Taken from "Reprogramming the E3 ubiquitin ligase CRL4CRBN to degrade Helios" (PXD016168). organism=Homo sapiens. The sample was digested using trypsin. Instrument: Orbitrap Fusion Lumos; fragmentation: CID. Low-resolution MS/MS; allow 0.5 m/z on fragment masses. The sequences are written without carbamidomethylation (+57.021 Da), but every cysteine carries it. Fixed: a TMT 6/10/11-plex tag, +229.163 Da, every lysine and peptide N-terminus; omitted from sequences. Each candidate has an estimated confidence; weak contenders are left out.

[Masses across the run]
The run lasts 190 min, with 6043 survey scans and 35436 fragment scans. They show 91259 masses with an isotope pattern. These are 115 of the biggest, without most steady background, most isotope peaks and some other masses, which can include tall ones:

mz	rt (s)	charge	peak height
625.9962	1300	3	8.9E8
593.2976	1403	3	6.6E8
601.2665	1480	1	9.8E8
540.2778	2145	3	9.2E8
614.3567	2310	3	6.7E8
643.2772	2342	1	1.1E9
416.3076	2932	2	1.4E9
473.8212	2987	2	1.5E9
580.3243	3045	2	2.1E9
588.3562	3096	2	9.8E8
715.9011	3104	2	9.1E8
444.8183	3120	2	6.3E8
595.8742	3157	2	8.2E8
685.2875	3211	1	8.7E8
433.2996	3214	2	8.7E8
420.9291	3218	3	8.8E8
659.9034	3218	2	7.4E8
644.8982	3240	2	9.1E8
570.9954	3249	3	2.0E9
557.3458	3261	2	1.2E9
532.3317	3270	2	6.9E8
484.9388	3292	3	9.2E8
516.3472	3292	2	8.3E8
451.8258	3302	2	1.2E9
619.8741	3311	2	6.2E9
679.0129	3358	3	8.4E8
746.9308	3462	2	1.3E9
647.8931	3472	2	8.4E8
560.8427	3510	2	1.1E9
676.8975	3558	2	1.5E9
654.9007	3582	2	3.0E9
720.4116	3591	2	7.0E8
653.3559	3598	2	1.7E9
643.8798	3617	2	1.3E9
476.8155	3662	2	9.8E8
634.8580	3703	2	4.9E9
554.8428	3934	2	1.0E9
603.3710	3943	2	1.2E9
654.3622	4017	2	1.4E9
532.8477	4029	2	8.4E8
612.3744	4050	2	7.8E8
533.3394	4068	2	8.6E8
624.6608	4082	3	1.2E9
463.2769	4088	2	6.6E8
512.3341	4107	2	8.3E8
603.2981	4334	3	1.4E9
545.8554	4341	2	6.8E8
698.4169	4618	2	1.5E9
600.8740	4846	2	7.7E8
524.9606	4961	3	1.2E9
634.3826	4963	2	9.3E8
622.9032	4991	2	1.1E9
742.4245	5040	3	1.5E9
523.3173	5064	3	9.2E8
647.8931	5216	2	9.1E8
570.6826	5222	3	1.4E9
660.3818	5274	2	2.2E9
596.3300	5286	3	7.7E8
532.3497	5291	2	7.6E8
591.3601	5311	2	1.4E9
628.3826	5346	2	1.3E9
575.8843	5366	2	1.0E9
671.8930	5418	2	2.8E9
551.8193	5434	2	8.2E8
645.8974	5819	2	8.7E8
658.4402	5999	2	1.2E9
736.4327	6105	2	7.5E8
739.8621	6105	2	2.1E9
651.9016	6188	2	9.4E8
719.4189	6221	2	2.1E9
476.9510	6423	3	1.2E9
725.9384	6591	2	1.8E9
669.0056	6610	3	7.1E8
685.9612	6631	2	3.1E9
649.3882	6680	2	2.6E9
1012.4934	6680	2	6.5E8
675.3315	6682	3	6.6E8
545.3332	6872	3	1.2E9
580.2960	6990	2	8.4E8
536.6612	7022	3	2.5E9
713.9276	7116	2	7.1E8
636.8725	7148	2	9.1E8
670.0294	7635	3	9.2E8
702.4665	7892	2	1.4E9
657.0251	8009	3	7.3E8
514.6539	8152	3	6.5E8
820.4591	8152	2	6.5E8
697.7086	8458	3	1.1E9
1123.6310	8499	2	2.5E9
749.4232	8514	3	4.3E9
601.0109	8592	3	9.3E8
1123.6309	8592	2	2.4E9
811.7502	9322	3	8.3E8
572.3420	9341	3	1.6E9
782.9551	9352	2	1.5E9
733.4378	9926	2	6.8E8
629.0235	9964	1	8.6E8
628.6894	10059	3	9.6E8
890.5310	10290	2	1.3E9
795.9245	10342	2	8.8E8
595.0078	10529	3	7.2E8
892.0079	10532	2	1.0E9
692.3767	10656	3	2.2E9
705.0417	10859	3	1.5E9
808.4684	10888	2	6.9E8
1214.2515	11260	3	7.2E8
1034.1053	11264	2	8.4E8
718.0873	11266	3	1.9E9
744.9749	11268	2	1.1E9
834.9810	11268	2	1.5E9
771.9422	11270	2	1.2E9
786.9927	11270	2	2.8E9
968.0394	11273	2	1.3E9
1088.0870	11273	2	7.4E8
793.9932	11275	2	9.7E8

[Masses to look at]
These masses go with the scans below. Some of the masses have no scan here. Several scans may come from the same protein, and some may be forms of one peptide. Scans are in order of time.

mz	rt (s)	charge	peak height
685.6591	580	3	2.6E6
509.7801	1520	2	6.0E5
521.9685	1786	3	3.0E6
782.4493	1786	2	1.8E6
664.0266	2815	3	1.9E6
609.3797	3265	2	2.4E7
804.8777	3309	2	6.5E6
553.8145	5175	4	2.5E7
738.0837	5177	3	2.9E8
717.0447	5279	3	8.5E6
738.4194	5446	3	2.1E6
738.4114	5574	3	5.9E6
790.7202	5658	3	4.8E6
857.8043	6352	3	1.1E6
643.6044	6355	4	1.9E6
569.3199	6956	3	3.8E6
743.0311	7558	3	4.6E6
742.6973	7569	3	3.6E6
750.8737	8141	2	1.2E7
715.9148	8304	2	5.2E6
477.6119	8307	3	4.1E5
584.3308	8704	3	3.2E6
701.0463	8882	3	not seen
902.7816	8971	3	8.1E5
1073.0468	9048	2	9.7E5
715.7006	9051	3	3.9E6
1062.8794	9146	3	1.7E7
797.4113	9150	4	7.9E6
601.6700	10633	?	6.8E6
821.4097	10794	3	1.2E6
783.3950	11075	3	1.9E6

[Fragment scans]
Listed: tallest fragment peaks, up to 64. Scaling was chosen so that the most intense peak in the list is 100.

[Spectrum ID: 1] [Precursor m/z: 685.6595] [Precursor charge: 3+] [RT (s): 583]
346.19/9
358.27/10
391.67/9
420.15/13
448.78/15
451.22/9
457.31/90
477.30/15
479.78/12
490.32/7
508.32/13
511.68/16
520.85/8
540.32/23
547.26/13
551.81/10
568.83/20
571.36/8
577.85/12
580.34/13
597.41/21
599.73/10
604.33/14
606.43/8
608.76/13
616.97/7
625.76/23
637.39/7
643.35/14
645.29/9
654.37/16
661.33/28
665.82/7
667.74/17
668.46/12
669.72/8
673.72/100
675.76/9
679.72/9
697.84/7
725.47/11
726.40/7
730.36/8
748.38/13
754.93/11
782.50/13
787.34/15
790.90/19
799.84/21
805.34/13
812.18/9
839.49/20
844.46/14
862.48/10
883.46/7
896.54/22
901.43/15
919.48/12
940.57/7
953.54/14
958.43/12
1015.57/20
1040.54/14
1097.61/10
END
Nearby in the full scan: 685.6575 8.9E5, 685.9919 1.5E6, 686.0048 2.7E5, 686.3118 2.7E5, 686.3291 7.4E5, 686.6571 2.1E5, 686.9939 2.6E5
ID: none found

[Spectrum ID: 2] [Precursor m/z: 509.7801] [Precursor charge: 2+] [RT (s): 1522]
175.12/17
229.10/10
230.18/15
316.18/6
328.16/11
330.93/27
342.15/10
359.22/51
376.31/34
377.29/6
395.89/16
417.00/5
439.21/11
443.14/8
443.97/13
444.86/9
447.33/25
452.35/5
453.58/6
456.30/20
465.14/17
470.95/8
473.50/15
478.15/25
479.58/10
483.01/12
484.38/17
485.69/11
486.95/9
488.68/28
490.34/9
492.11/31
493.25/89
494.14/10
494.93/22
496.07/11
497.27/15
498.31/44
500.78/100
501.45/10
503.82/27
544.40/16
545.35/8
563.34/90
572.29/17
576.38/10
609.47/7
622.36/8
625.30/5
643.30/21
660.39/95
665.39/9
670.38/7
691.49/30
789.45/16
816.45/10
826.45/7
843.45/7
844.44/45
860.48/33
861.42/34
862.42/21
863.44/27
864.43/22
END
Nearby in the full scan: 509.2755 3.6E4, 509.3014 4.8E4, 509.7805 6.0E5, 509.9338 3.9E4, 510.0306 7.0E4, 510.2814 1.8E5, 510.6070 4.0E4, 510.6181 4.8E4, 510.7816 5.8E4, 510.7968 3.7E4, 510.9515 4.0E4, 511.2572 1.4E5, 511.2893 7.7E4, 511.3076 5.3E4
ID: EFGPPSR
Assignment confidence: favoured
Annotation: y1 +R (175.12), y4 +PPS (456.30), y6 +FG (660.39), y6²⁺ (330.93), b3 +EFG (563.34), b6 +PPS (844.44), y3-NH3 (342.15), y4-NH3 (439.21), b6-H2O (826.45), a6 (816.45), y3 or b1 (359.22), parent-H2O²⁺ (500.78)

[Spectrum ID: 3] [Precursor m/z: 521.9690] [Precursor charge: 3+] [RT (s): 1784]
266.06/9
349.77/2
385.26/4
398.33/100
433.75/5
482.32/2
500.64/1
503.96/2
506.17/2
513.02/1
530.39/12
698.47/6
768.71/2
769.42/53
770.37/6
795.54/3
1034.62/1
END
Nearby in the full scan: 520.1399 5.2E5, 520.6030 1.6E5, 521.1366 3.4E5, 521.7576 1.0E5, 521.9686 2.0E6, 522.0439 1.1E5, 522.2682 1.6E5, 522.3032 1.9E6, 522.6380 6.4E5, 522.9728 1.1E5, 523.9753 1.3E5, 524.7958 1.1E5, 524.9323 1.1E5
ID: DAPGAGAPPAPGK
Assignment confidence: secure
Annotation: y3 +PGK (530.39), y3²⁺ (266.06), y6 +PPA (795.54), y6²⁺ (398.33), b7 (769.42), b7²⁺ (385.26), b9²⁺ +PP (482.32), b10 +A (1034.62), b7 iso1 (770.37)

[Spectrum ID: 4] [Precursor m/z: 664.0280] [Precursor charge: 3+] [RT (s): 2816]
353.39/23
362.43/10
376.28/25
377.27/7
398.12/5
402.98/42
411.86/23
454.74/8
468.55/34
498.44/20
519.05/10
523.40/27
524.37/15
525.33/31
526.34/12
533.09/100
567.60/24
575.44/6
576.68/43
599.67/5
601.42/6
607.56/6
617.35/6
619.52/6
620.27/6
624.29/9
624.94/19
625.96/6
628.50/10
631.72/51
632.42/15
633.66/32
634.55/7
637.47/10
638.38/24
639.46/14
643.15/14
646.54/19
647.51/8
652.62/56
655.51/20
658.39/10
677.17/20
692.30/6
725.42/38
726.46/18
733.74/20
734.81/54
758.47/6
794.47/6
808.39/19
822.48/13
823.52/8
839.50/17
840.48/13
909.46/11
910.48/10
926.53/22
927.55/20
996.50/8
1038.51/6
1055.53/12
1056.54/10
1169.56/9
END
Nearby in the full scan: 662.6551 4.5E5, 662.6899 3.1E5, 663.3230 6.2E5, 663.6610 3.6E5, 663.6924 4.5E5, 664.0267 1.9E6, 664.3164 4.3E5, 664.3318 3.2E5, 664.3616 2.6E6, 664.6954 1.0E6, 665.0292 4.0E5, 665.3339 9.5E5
ID: TGHPTVLESNSDFK
Assignment confidence: secure
Annotation: y1 +K (376.28), y2 +F (523.40), y3 +D (638.38), y4 +S (725.42), y5 +N (839.50), y6 +S (926.53), y7 +E (1055.53), b3 +TGH (525.33), b5²⁺ +PT (362.43), b6 +V (822.48), b6²⁺ (411.86), b7²⁺ +L (468.55), b8²⁺ +E (533.09), b9²⁺ +S (576.68), b10²⁺ +N (633.66), b11²⁺ +S (677.17), b12²⁺ +D (734.81), b13²⁺ +F (808.39), y6-NH3 (909.46), y7-NH3 (1038.51), a6 (794.47), parent-H2O³⁺ (658.39), y1 iso1 (377.27), b3 iso1 (526.34), y4 iso1 (726.46), b6 iso1 (823.52)

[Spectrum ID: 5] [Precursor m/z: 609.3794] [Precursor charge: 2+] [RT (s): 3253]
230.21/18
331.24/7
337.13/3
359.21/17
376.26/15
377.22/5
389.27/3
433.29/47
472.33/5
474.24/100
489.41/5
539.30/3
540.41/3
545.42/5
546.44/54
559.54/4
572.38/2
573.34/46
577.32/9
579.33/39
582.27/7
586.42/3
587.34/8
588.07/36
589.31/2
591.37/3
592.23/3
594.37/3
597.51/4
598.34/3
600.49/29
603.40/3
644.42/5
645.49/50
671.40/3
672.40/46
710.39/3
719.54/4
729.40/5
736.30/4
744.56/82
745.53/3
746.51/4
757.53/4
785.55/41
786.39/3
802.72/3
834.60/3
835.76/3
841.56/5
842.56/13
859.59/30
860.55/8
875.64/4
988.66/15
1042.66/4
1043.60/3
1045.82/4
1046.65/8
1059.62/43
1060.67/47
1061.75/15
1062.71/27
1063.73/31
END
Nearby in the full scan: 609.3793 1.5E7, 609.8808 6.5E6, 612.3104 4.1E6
ID: EDVVLGK
Assignment confidence: secure
Annotation: y1 +K (376.26), y2 +G (433.29), y3 +L (546.44), y4 +V (645.49), y5 +V (744.56), y6 +D (859.59), b1 +E (359.21), b2 +D (474.24), b3 +V (573.34), b4 +V (672.40), b5 +L (785.55), b6 +G (842.56), y6-H2O (841.56), a1 (331.24), a3 (545.42), a4 (644.42), a5 (757.53), parent-H2O²⁺ (600.49), y1 iso1 (377.22), y5 iso1 (745.53), b5 iso1 (786.39), y6 iso1 (860.55)

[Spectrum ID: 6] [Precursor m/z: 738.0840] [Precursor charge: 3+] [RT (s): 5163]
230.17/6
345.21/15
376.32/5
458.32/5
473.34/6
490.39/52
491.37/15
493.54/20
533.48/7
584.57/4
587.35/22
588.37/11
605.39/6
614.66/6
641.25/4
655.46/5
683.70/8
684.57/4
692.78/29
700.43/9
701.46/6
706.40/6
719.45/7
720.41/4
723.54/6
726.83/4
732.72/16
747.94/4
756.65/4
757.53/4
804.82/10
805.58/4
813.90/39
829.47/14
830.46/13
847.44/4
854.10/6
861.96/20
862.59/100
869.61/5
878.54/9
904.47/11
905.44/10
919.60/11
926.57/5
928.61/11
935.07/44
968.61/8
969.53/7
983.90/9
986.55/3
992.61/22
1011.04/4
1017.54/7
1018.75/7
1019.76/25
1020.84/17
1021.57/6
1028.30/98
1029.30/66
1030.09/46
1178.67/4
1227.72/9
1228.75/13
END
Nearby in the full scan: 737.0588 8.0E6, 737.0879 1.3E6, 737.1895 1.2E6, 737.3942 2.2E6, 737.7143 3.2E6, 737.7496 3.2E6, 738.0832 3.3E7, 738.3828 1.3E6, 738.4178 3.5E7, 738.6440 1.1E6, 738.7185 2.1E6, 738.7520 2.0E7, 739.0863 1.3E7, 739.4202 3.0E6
ID: DLEIERPILGQNDNK
Assignment confidence: secure
Annotation: y1 +K (376.32), y2 +N (490.39), y3 +D (605.39), y4 +N (719.45), y5 +Q (847.44), y6 +G (904.47), y7 +L (1017.54), y9 +PI (1227.72), y9²⁺ (614.66), y10²⁺ +R (692.78), y12²⁺ +IE (813.90), b1 +D (345.21), b2 +L (458.32), b3 +E (587.35), b4 +I (700.43), b5 +E (829.47), b6²⁺ +R (493.54), b13²⁺ (861.96), y2-NH3 (473.34), b6-NH3 (968.61), b8-NH3 (1178.67), y2 iso1 (491.37), y4 iso1 (720.41)

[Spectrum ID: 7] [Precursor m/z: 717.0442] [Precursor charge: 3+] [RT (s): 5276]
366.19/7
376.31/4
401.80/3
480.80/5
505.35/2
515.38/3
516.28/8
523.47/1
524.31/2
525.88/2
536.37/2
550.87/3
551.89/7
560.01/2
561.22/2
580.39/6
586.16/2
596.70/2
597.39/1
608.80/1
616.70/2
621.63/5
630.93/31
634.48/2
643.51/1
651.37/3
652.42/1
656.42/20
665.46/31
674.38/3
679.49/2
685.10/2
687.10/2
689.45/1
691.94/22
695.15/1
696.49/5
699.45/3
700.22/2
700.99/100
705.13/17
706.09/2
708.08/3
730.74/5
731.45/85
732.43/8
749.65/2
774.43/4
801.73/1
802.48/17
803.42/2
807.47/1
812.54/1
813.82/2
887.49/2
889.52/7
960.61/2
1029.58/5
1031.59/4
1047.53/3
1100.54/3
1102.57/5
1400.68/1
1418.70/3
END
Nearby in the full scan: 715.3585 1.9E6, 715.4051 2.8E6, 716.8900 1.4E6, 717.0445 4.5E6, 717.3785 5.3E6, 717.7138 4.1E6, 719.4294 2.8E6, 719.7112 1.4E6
ID: DVGSSVWAAGTSAPEEK
Assignment confidence: secure
Annotation: y1 +K (376.31), y2 +E (505.35), y4 +PE (731.45), y4²⁺ (366.19), y5 +A (802.48), y5²⁺ (401.80), y6 +S (889.52), y8 +GT (1047.53), b6 (774.43), b7 +W (960.61), b8 +A (1031.59), b8²⁺ (516.28), b9 +A (1102.57), b9²⁺ (551.89), b10²⁺ +G (580.39), b11²⁺ +T (630.93), b12²⁺ +S (674.38), b13 +A (1418.70), y8-H2O (1029.58), y8-H2O²⁺ (515.38), y9-H2O²⁺ (550.87), y11-H2O²⁺ (679.49), b12-H2O²⁺ (665.46), b13-H2O²⁺ (700.99), y4 iso1 (732.43), y5 iso1 (803.42)

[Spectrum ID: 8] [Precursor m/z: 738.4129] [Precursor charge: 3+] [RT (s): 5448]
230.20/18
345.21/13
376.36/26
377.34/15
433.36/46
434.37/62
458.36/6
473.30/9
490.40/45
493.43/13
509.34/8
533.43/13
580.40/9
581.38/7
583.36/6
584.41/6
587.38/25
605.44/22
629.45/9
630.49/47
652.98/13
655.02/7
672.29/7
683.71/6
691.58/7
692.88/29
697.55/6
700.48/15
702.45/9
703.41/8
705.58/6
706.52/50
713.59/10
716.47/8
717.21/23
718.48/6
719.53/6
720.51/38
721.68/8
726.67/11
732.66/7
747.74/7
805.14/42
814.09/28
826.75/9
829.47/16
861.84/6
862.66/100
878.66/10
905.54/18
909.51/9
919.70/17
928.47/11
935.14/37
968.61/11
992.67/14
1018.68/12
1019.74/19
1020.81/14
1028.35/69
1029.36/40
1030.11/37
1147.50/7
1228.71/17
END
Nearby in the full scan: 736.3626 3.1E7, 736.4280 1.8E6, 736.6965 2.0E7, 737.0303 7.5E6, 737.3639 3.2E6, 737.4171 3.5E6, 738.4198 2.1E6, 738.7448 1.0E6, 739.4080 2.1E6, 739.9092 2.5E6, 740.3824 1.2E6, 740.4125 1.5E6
Against scan 6, the neutral mass is about 0.99 Da heavier. The peaks in common include scan 6's b4, b5, b6²⁺, y1, y2, y3, y10²⁺ and y12²⁺.
ID: DLEIERPILGQN[+0.9840]DNK
Assignment confidence: probable
Annotation: y1 +K (376.36), y2 +N (490.40), y3 +D (605.44), y4 +N[+0.9840] (720.51), y6 +GQ (905.54), y7 +L (1018.68), y9 +PI (1228.71), y10²⁺ +R (692.88), y12²⁺ +IE (814.09), y13²⁺ +E (878.66), y14²⁺ +L (935.14), b1 +D (345.21), b2 +L (458.36), b3 +E (587.38), b4 +I (700.48), b5 +E (829.47), b6²⁺ +R (493.43), b9²⁺ +PIL (655.02), b10²⁺ +G (683.71), b11²⁺ +Q (747.74), b12²⁺ +N[+0.9840] (805.14), b13²⁺ +D (862.66), b14²⁺ +N (919.70), y2-NH3 (473.30), y4-H2O (702.45), b6-NH3 (968.61), parent-H2O³⁺ (732.66), y4 iso1 (721.68)

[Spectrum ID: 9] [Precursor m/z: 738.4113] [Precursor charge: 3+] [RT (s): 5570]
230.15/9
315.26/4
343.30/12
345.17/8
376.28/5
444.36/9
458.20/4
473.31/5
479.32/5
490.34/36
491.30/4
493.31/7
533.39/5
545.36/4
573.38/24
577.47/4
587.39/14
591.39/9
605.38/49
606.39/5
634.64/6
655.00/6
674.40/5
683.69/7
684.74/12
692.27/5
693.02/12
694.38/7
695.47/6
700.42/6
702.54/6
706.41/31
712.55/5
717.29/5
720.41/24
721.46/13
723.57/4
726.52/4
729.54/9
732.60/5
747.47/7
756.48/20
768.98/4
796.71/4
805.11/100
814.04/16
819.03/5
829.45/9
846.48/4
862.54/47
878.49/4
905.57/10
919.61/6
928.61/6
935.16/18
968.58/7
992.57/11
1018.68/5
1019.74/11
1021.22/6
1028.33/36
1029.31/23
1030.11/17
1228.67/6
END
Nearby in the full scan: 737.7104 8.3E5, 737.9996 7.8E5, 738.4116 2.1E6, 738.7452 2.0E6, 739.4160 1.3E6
Same precursor as scan 8, but 2 min later. Shared peaks include scan 8's y4, y6, y7, y9, y10²⁺, y12²⁺, y13²⁺ and y14²⁺.
ID: DLEIERPILGQN[+0.9840]DNK
Assignment confidence: secure
Annotation: y1 +K (376.28), y2 +N (490.34), y3 +D (605.38), y4 +N[+0.9840] (720.41), y6 +GQ (905.57), y7 +L (1018.68), y9 +PI (1228.67), y10²⁺ +R (693.02), y12²⁺ +IE (814.04), y13²⁺ +E (878.49), y14²⁺ +L (935.16), b1 +D (345.17), b2 +L (458.20), b3 +E (587.39), b4 +I (700.42), b5 +E (829.45), b6²⁺ +R (493.31), b9²⁺ +PIL (655.00), b11²⁺ +GQ (747.47), b12²⁺ +N[+0.9840] (805.11), b13²⁺ +D (862.54), b14²⁺ +N (919.61), y2-NH3 (473.31), b6-NH3 (968.58), b10-H2O²⁺ (674.40), y2 iso1 (491.30), y3 iso1 (606.39), y4 iso1 (721.46)

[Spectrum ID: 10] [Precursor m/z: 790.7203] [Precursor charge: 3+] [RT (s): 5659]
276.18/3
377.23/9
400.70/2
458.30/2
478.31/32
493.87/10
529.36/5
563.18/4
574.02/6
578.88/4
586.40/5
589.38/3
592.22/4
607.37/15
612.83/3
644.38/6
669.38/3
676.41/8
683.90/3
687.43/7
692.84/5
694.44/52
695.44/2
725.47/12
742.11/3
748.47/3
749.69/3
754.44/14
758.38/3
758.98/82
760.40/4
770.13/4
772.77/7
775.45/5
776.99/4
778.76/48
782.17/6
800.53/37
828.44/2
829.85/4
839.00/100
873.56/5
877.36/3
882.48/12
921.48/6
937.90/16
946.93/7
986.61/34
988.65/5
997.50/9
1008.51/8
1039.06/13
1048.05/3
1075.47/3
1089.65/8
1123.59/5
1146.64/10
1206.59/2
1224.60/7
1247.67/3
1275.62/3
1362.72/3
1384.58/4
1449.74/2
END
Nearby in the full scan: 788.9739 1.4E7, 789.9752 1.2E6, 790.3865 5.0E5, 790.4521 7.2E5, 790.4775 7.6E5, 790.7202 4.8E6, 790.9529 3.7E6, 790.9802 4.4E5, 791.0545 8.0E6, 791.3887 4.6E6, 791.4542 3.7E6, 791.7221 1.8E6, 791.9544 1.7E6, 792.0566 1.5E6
ID: EVQTLWCTDSQVSETTTR
Assignment confidence: secure
Annotation: y2 +TR (276.18), y3 +T (377.23), y4 +T (478.31), y5 +E (607.37), y6 +S (694.44), y8 +QV (921.48), y9 +S (1008.51), y10 +D (1123.59), y11 +T (1224.60), y11²⁺ (612.83), y12 +C (1384.58), y12²⁺ (692.84), b2 +EV (458.30), b3 +Q (586.40), b4 +T (687.43), b5 +L (800.53), b6 +W (986.61), b6²⁺ (493.87), b7 +C (1146.64), b8 +T (1247.67), b9 +D (1362.72), b10 +S (1449.74), b10²⁺ (725.47), b12²⁺ +QV (839.00), b13²⁺ +S (882.48), b14²⁺ +E (946.93), b16²⁺ +TT (1048.05), y5-H2O (589.38), y6-H2O (676.41), y7-H2O (775.45), y11-H2O (1206.59), b4-H2O (669.38), b13-H2O²⁺ (873.56), b14-H2O²⁺ (937.90), b15-H2O²⁺ (988.65), b16-H2O²⁺ (1039.06), b17-H2O²⁺ (1089.65), b15²⁺ or y17-H2O²⁺ (997.50), y6 iso1 (695.44)

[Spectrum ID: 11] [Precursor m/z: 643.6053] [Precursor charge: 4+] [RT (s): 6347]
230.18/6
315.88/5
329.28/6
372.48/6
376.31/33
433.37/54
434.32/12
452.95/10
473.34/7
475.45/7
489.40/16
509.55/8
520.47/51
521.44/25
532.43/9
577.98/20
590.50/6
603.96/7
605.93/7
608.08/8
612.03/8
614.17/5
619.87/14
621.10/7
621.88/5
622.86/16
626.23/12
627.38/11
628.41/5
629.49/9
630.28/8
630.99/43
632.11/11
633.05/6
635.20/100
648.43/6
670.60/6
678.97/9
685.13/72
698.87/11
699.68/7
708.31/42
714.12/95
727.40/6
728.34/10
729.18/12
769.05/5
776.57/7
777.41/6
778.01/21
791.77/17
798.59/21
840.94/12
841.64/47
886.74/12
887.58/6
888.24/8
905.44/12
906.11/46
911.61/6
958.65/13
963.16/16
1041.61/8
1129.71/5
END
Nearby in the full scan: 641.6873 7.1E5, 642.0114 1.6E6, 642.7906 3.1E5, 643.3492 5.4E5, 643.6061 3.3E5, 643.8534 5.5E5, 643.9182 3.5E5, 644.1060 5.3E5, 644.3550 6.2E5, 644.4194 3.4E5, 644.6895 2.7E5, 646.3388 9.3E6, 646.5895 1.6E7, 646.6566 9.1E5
ID: GYVVGQALQLHADVENQSGK
Assignment confidence: secure
Annotation: y1 +K (376.31), y2 +G (433.37), y3 +S (520.47), y11²⁺ (714.12), y12²⁺ +Q (778.01), y18³⁺ (708.31), b7²⁺ (452.95), b8²⁺ +L (509.55), b11²⁺ +QLH (698.87), b13²⁺ +AD (791.77), b14²⁺ +V (840.94), b15²⁺ +E (905.44), y12-H2O²⁺ (769.05), y2 iso1 (434.32)

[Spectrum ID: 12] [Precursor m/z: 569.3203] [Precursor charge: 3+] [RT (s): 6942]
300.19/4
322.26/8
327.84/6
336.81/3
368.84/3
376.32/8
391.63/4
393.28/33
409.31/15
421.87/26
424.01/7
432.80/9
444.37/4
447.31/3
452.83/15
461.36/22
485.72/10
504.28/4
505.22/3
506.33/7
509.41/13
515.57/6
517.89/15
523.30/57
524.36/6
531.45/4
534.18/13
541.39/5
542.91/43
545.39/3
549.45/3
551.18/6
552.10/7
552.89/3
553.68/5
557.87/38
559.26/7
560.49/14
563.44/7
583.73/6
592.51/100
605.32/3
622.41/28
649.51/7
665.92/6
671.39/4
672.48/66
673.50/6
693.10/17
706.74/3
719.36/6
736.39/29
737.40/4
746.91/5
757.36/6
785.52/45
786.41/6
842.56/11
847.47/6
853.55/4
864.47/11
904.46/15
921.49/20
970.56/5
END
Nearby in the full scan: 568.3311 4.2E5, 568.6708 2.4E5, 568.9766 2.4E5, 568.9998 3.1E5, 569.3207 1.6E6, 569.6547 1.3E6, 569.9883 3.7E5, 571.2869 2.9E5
ID: EVTLLGQNVNSFR
Assignment confidence: secure
Annotation: y2 +FR (322.26), y3 +S (409.31), y4 +N (523.30), y5 +V (622.41), y6 +N (736.39), y6²⁺ (368.84), y7 +Q (864.47), y7²⁺ (432.80), y8 +G (921.49), y8²⁺ (461.36), y9²⁺ +L (517.89), b4 (672.48), b5 +L (785.52), b5²⁺ (393.28), b6 +G (842.56), b6²⁺ (421.87), b7 +Q (970.56), b7²⁺ (485.72), b8²⁺ +N (542.91), b9²⁺ +V (592.51), b11²⁺ +NS (693.10), y5-NH3 (605.32), y8-NH3 (904.46), b3-H2O (541.39), a3 (531.45), y4 iso1 (524.36), b4 iso1 (673.50), y6 iso1 (737.40), b5 iso1 (786.41)

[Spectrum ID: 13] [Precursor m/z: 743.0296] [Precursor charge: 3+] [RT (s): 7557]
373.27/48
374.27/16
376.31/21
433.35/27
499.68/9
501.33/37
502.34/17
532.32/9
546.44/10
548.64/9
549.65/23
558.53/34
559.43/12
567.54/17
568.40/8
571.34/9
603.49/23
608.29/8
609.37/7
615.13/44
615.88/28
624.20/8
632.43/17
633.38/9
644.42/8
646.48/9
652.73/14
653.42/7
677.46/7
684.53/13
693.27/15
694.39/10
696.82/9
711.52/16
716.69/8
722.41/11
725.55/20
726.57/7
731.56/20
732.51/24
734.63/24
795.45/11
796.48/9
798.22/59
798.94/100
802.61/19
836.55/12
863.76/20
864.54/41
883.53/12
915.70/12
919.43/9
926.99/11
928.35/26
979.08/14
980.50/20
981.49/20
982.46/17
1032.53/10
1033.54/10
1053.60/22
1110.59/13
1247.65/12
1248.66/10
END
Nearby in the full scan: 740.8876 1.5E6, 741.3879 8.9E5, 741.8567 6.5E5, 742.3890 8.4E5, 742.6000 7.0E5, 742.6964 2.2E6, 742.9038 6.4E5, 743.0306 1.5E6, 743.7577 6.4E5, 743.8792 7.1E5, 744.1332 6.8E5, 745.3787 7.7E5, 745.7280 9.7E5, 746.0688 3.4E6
ID: EADVDCLTLGQYMQPTR via the M+1 peak
Assignment confidence: secure
Annotation: y3 +PTR (373.27), y4 +Q (501.33), y5 +M (632.43), y6 +Y (795.45), y8 +GQ (980.50), y12²⁺ (734.63), b4 (644.42), b6 +DC (919.43), b7 +L (1032.53), b8²⁺ +T (567.54), b9²⁺ +L (624.20), b10²⁺ +G (652.73), b11²⁺ +Q (716.69), b12²⁺ +Y (798.22), b13²⁺ +M (863.76), b8-H2O²⁺ (558.53), b9-H2O²⁺ (615.13), y3 iso1 (374.27), y5 iso1 (633.38)

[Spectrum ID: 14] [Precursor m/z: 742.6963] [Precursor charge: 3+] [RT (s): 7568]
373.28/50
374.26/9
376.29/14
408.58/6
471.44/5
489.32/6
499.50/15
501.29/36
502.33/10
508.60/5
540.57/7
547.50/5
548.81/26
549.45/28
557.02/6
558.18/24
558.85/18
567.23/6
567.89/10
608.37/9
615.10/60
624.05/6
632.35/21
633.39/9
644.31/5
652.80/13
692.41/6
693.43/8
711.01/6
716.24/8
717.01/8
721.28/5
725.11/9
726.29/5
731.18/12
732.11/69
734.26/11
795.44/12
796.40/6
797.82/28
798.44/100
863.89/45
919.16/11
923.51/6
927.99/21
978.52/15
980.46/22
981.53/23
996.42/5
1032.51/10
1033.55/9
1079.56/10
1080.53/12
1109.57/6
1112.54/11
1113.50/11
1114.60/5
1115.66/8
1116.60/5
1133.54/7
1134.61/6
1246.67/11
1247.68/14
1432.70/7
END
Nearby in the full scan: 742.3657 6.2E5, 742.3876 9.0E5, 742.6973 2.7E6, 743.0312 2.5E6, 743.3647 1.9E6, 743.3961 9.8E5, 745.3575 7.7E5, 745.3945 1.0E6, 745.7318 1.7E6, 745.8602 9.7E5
ID: EADVDCLTLGQYMQPTR
Assignment confidence: secure
Annotation: y3 +PTR (373.28), y4 +Q (501.29), y5 +M (632.35), y6 +Y (795.44), y7 +Q (923.51), y8 +G (980.46), y9²⁺ +L (547.50), y12²⁺ +CLT (734.26), b4 (644.31), b7 +DCL (1032.51), b8 +T (1133.54), b8²⁺ (567.23), b9 +L (1246.67), b9²⁺ (624.05), b10²⁺ +G (652.80), b11²⁺ +Q (716.24), b12²⁺ +Y (797.82), b13²⁺ +M (863.89), b9-H2O²⁺ (615.10), y3 iso1 (374.26), y4 iso1 (502.33), y5 iso1 (633.39), y6 iso1 (796.40)

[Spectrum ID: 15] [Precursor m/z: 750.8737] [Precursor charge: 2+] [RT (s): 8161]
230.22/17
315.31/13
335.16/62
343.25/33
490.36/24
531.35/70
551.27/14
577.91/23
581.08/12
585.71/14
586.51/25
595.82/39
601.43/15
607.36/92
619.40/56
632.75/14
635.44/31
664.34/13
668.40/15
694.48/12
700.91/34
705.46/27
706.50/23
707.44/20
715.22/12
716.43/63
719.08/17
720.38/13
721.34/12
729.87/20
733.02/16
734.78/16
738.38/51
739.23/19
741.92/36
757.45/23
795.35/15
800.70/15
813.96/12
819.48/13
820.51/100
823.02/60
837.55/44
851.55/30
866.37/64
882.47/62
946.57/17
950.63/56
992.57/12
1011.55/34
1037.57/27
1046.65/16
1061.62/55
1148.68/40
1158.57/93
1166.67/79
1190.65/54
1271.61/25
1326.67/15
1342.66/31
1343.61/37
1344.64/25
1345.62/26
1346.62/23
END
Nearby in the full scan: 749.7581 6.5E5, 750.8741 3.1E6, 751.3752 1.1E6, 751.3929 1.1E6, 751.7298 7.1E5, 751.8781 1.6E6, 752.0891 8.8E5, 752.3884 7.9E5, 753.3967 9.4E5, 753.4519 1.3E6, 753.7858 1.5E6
ID: LFESMLSECR
Assignment confidence: secure
Annotation: y2 +CR (335.16), y4 +SE (551.27), y5 +L (664.34), y6 +M (795.35), y7 +S (882.47), y8 +E (1011.55), y9 +F (1158.57), b1 +L (343.25), b2 +F (490.36), b3 +E (619.40), b4 +S (706.50), b5 +M (837.55), b6 +L (950.63), b7 +S (1037.57), b8 +E (1166.67), b9 +C (1326.67), b3-H2O (601.43), b5-H2O (819.48), b8-H2O (1148.68), a1 (315.31), parent-H2O²⁺ (741.92)

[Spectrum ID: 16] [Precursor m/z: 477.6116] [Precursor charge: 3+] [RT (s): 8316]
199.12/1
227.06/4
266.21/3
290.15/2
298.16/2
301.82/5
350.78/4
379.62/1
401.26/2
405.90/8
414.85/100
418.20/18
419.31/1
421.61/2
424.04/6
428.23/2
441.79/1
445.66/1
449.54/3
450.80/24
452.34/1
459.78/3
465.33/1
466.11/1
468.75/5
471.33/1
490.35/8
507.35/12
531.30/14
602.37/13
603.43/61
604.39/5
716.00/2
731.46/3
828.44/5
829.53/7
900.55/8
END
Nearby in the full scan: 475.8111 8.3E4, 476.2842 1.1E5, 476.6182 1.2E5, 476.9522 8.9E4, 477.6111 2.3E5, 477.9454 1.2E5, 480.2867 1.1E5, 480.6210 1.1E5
ID: LFIPEAIQDR
Assignment confidence: secure
Annotation: y2 +DR (290.15), y3 +Q (418.20), y4 +I (531.30), y4²⁺ (266.21), y5 +A (602.37), y5²⁺ (301.82), y6 +E (731.46), y7 +P (828.44), y7²⁺ (414.85), b2 +LF (490.35), b3 +I (603.43), b4²⁺ +P (350.78), b5 +E (829.53), b6 +A (900.55), b6²⁺ (450.80), b7²⁺ +I (507.35), y7-H2O²⁺ (405.90), y3 iso1 (419.31), b3 iso1 (604.39)

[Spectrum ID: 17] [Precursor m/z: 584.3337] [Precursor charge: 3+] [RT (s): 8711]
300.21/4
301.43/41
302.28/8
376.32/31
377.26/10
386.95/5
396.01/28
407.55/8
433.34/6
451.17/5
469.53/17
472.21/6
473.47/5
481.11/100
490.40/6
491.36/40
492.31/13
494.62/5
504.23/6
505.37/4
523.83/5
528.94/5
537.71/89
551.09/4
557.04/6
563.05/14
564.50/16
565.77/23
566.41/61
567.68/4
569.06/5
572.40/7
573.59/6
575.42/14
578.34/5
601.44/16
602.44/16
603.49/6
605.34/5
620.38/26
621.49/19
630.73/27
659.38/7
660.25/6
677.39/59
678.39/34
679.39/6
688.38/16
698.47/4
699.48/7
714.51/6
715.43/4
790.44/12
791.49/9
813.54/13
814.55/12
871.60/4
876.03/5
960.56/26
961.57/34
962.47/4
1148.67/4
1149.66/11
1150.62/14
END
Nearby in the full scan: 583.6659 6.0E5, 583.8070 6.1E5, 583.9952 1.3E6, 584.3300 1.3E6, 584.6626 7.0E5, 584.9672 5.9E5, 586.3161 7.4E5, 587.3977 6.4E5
ID: LIEEVM[+15.9949]IGEDK via the M+1 peak
Assignment confidence: favoured
Alternative assignments: FPQNGLYTPQK - outside chance
More than one sequence is compatible with the scan.
Annotation under the best match: y1 +K (376.32), y2 +D (491.36), y3 +E (620.38), y4 +G (677.39), y5 +I (790.44), y5²⁺ (396.01), y6²⁺ +M[+15.9949] (469.53), b4 (714.51), b5 +V (813.54), b6 +M[+15.9949] (960.56), b6²⁺ (481.11), b7²⁺ +I (537.71), b8²⁺ +G (565.77), b9²⁺ +E (630.73), y4-H2O (659.38), y1 iso1 (377.26), y2 iso1 (492.31), y4 iso1 (678.39)

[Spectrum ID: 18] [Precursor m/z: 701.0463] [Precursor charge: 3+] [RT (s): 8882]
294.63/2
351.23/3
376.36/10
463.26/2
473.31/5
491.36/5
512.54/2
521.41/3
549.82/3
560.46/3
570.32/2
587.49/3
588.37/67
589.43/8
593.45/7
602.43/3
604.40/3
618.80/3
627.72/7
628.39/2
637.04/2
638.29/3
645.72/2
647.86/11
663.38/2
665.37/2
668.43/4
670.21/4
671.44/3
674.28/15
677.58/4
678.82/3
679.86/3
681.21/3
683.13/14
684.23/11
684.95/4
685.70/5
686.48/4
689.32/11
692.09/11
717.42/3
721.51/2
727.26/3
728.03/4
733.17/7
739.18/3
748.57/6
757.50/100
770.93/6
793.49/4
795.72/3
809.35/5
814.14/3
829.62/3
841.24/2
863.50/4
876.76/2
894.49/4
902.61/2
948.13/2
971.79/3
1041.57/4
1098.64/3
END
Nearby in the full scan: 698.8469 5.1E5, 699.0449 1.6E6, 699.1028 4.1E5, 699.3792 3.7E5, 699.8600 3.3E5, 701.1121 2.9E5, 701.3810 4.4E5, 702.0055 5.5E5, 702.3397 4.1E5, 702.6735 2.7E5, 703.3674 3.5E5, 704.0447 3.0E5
ID: ISSFETFGSSQLPDK
Assignment confidence: secure
Annotation: y1 +K (376.36), y2 +D (491.36), y3 +P (588.37), y5 +QL (829.62), y9²⁺ (604.40), b5 (793.49), b6 +T (894.49), b7 +F (1041.57), b8 +G (1098.64), b8²⁺ (549.82), b12²⁺ (757.50), b14²⁺ +PD (863.50), y2-H2O (473.31), b11-H2O²⁺ (692.09), y3 iso1 (589.43)

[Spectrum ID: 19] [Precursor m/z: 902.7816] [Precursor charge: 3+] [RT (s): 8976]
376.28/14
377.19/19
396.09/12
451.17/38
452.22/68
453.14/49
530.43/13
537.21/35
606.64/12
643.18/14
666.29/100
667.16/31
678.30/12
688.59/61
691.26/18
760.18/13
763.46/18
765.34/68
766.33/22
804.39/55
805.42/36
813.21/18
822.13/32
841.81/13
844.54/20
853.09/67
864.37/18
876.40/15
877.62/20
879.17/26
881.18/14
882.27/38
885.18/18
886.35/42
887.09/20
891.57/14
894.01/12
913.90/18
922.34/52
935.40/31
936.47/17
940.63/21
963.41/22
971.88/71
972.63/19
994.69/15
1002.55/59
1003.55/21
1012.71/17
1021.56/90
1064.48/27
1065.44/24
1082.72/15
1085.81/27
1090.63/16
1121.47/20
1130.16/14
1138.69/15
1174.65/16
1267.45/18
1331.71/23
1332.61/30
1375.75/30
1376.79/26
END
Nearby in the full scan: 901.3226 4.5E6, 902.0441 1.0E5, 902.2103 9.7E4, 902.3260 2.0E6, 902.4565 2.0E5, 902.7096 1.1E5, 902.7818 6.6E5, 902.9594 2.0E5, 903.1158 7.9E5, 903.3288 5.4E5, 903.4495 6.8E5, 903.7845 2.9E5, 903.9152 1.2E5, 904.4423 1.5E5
ID: CSTLLVVGDNSPAVEAVVECN[+0.9840]SR
Assignment confidence: probable
Annotation: y3 +N[+0.9840]SR (377.19), y4 +C (537.21), y5 +E (666.29), y6 +V (765.34), y7 +V (864.37), y8 +A (935.40), y9 +E (1064.48), y12 +PAV (1331.71), y16²⁺ (853.09), b4 (691.26), b5 +L (804.39), b7 +VV (1002.55), b9 +GD (1174.65), b11 +NS (1375.75), b11²⁺ (688.59), b14²⁺ +PAV (822.13), b15²⁺ +E (886.35), b16²⁺ +A (922.34), b17²⁺ +V (971.88), b19²⁺ +VE (1085.81), b13-H2O²⁺ (763.46), b15-H2O²⁺ (877.62), y5 iso1 (667.16), y6 iso1 (766.33), b5 iso1 (805.42), y8 iso1 (936.47), b7 iso1 (1003.55), b11 iso1 (1376.79)

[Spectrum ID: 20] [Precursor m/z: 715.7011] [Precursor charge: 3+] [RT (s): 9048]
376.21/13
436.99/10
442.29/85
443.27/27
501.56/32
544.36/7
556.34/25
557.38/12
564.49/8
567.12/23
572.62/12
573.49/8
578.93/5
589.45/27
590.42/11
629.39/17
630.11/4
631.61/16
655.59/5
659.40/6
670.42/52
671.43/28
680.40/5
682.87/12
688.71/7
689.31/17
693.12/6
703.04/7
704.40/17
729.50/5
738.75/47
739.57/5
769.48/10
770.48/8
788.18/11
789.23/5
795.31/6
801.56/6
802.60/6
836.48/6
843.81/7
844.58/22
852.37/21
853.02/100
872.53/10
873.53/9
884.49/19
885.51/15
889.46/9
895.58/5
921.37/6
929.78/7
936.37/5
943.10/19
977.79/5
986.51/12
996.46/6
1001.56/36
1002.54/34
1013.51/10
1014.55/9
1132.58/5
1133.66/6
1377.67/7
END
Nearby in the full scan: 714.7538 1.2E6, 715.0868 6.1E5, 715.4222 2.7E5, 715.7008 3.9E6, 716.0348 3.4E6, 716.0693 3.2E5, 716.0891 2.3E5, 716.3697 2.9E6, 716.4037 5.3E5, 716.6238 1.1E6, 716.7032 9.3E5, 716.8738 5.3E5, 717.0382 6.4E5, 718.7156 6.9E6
ID: VIFPDAEMEDVNNPGLR
Assignment confidence: secure
Annotation: y4 (442.29), y5 +N (556.34), y6 +N (670.42), y7 +V (769.48), y8 +D (884.49), y9 +E (1013.51), y10²⁺ +M (572.62), b3 +VIF (589.45), b5 +PD (801.56), b6 +A (872.53), b6²⁺ (436.99), b7 +E (1001.56), b7²⁺ (501.56), b8 +M (1132.58), b8²⁺ (567.12), b9²⁺ +E (631.61), b10²⁺ +D (689.31), b11²⁺ +V (738.75), y9-NH3 (996.46), b11-H2O²⁺ (729.50), y15²⁺ or b13²⁺ (852.37), y4 iso1 (443.27), y5 iso1 (557.38), b3 iso1 (590.42), y6 iso1 (671.43)

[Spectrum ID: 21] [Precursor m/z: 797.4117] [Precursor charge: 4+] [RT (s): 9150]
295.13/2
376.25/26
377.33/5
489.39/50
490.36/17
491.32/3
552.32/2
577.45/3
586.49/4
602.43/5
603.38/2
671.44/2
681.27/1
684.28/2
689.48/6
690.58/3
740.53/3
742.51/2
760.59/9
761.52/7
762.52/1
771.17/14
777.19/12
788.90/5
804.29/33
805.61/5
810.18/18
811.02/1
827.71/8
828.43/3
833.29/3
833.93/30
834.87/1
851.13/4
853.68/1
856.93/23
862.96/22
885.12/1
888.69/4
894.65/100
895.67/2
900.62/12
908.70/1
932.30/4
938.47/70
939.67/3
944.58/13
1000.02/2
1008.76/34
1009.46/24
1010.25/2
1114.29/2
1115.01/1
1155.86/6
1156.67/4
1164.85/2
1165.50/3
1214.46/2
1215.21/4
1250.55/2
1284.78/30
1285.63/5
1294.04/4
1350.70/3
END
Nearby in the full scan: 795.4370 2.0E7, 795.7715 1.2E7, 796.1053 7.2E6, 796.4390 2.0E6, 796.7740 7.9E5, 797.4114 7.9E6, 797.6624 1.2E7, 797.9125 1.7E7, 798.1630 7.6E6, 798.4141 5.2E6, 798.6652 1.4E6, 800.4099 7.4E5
ID: AAYDREESTNLEDYEPNTVASLLK
Assignment confidence: probable
Annotation: y1 +K (376.25), y2 +L (489.39), y3 +L (602.43), y4 +S (689.48), y5 +A (760.59), y9²⁺ (586.49), b11²⁺ (740.53), b15²⁺ (1008.76), b17²⁺ +PN (1114.29), b18²⁺ +T (1164.85), y5-H2O (742.51), y16-H2O²⁺ (1009.46), y1 iso1 (377.33), y2 iso1 (490.36), y4 iso1 (690.58)

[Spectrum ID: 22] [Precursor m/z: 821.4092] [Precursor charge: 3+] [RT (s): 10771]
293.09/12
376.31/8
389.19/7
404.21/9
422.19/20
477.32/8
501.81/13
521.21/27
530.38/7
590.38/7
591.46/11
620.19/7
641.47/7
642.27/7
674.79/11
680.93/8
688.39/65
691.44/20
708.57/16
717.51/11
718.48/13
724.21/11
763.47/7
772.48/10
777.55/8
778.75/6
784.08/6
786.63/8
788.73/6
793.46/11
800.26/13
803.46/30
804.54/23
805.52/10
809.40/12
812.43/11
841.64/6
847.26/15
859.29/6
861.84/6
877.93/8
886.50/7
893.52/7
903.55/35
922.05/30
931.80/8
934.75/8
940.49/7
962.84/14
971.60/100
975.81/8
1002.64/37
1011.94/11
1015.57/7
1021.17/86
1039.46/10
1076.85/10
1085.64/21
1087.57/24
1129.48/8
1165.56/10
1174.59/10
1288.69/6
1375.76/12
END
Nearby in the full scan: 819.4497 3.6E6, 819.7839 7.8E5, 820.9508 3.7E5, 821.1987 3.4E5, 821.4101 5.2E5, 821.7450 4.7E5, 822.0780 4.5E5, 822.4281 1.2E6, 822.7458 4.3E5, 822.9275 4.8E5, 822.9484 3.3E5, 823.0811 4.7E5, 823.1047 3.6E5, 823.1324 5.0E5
Relative to scan 19, this peptide measures about 244.12 Da lighter. The peaks in common include scan 19's b7, b11, b11²⁺, b16²⁺, b17²⁺ and b19²⁺. Moved by the same mass: that scan's y4 to 293.09 (y2 here), y5 to 422.19 (y3 here), y6 to 521.21 (y4 here), y7 to 620.19 (y5 here), y12 to 1087.57 (y10 here).
ID: CSTLLVVGDNSPAVEAVVECN
Assignment confidence: secure
Annotation: y2 +CN (293.09), y3 +E (422.19), y4 +V (521.21), y5 +V (620.19), y10 (1087.57), b2 +CS (477.32), b6 (903.55), b7 +V (1002.64), b7²⁺ (501.81), b8²⁺ +G (530.38), b11 +DNS (1375.76), b11²⁺ (688.39), b13²⁺ +PA (772.48), b16²⁺ +VEA (922.05), b17²⁺ +V (971.60), b18²⁺ +V (1021.17), b19²⁺ +E (1085.64), b20²⁺ +C (1165.56), y3-H2O (404.21), y7-NH3 (803.46), b13-H2O²⁺ (763.47), b17-H2O²⁺ (962.84), b19-H2O²⁺ (1076.85), b4 or y6 (691.44), y11 or b9 (1174.59)

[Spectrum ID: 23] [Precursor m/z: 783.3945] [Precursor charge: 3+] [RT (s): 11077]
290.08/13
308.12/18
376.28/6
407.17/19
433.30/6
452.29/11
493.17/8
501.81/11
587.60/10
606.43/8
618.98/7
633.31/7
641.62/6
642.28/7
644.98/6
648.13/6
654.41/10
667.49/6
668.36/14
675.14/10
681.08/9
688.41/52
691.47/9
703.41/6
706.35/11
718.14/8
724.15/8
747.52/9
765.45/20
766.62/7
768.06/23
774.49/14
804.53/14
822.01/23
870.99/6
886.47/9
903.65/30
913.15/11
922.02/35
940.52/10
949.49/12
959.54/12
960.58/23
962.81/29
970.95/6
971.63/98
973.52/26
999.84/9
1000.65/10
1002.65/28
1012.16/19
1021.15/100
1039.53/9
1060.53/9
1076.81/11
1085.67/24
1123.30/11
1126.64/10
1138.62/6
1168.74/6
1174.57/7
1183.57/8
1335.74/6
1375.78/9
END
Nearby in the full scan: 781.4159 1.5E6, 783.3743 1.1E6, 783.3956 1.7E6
Relative to scan 22, this peptide measures about 114.04 Da lighter. Shared peaks include that scan's b6, b7, b11, b11²⁺, b16²⁺, b17²⁺, b18²⁺ and b19²⁺. Moved by the same mass: scan 22's y3 to 308.12 (y2 here), y4 to 407.17 (y3 here), y10 to 973.52 (y9 here).
ID: CSTLLVVGDNSPAVEAVVEC
Assignment confidence: secure
Annotation: y2 +EC (308.12), y3 +V (407.17), y6 +EAV (706.35), y9 +PAV (973.52), y10 +S (1060.53), y11 +N (1174.57), b4 (691.47), b5 +L (804.53), b6 +V (903.65), b7 +V (1002.65), b10²⁺ +GDN (644.98), b11 +S (1375.78), b11²⁺ (688.41), b14²⁺ +PAV (822.01), b15²⁺ +E (886.47), b16²⁺ +A (922.02), b17²⁺ +V (971.63), b18²⁺ +V (1021.15), b19²⁺ +E (1085.67), b16-H2O²⁺ (913.15), b18-H2O²⁺ (1012.16), b19-H2O²⁺ (1076.81)

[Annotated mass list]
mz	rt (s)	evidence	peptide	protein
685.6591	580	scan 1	unlabelled	-
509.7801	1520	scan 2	EFGPPSR (uncertain)	KIF2A, if the peptide is right
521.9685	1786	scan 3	DAPGAGAPPAPGK	PPP6R2
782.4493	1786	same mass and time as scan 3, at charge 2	DAPGAGAPPAPGK	PPP6R2
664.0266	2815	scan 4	TGHPTVLESNSDFK	CCP110
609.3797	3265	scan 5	EDVVLGK	CCP110
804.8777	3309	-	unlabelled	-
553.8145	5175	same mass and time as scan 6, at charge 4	DLEIERPILGQNDNK	NDRG3
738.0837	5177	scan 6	DLEIERPILGQNDNK	NDRG3
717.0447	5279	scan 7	DVGSSVWAAGTSAPEEK	PPP6R2
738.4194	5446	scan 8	DLEIERPILGQN[+0.9840]DNK	NDRG3
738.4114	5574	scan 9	DLEIERPILGQN[+0.9840]DNK	NDRG3
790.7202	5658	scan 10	EVQTLWCTDSQVSETTTR	FIRRM
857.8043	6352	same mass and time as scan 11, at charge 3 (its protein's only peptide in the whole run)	GYVVGQALQLHADVENQSGK	ARRDC1 (rests on one peptide)
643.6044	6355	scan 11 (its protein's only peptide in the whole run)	GYVVGQALQLHADVENQSGK	ARRDC1 (rests on one peptide)
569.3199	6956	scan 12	EVTLLGQNVNSFR	CDK5RAP1
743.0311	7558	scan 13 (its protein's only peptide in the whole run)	EADVDCLTLGQYMQPTR via the M+1 peak	LIAS (rests on one peptide)
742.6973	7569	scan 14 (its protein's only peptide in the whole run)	EADVDCLTLGQYMQPTR	LIAS (rests on one peptide)
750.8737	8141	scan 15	LFESMLSECR	SRP68
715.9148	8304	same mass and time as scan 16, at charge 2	LFIPEAIQDR	FIRRM
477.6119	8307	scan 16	LFIPEAIQDR	FIRRM
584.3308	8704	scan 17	LIEEVM[+15.9949]IGEDK via the M+1 peak (uncertain)	CCT2, if the peptide is right
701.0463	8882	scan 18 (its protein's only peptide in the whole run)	ISSFETFGSSQLPDK	IL16 (rests on one peptide)
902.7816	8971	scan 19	CSTLLVVGDNSPAVEAVVECN[+0.9840]SR	NDRG3
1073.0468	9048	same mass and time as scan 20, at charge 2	VIFPDAEMEDVNNPGLR	CDK5RAP1
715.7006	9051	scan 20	VIFPDAEMEDVNNPGLR	CDK5RAP1
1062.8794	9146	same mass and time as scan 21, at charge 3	AAYDREESTNLEDYEPNTVASLLK	RALBP1
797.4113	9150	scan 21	AAYDREESTNLEDYEPNTVASLLK	RALBP1
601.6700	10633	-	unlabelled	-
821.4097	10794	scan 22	CSTLLVVGDNSPAVEAVVECN	NDRG3
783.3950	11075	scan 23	CSTLLVVGDNSPAVEAVVEC	NDRG3

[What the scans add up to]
- Scans 3 and 7: 2 peptides of Serine/threonine-protein phosphatase 6 regulatory subunit 2 (PPP6R2, O75170). These scans cover residues 686-698 and 733-749 of its 966 residues.
- Scans 4 and 5: 2 peptides of Centriolar coiled-coil protein of 110 kDa (CCP110, O43303). These scans cover residues 329-342 and 451-457 of its 1012 residues.
- Scans 6, 8, 9, 19, 22 and 23: 4 peptides of Protein NDRG3 (NDRG3, Q9UGV2). These scans cover residues 234-248 and 254-276 of its 375 residues.
- Scans 10 and 16: 2 peptides of FIGNL1-interacting regulator of recombination and mitosis (FIRRM, Q9NSG2). These scans cover residues 359-376 and 679-688 of its 853 residues.
- Scans 12 and 20: 2 peptides of Mitochondrial tRNA methylthiotransferase CDK5RAP1 (CDK5RAP1, Q96SZ6). These scans cover residues 310-322 and 547-563 of its 601 residues.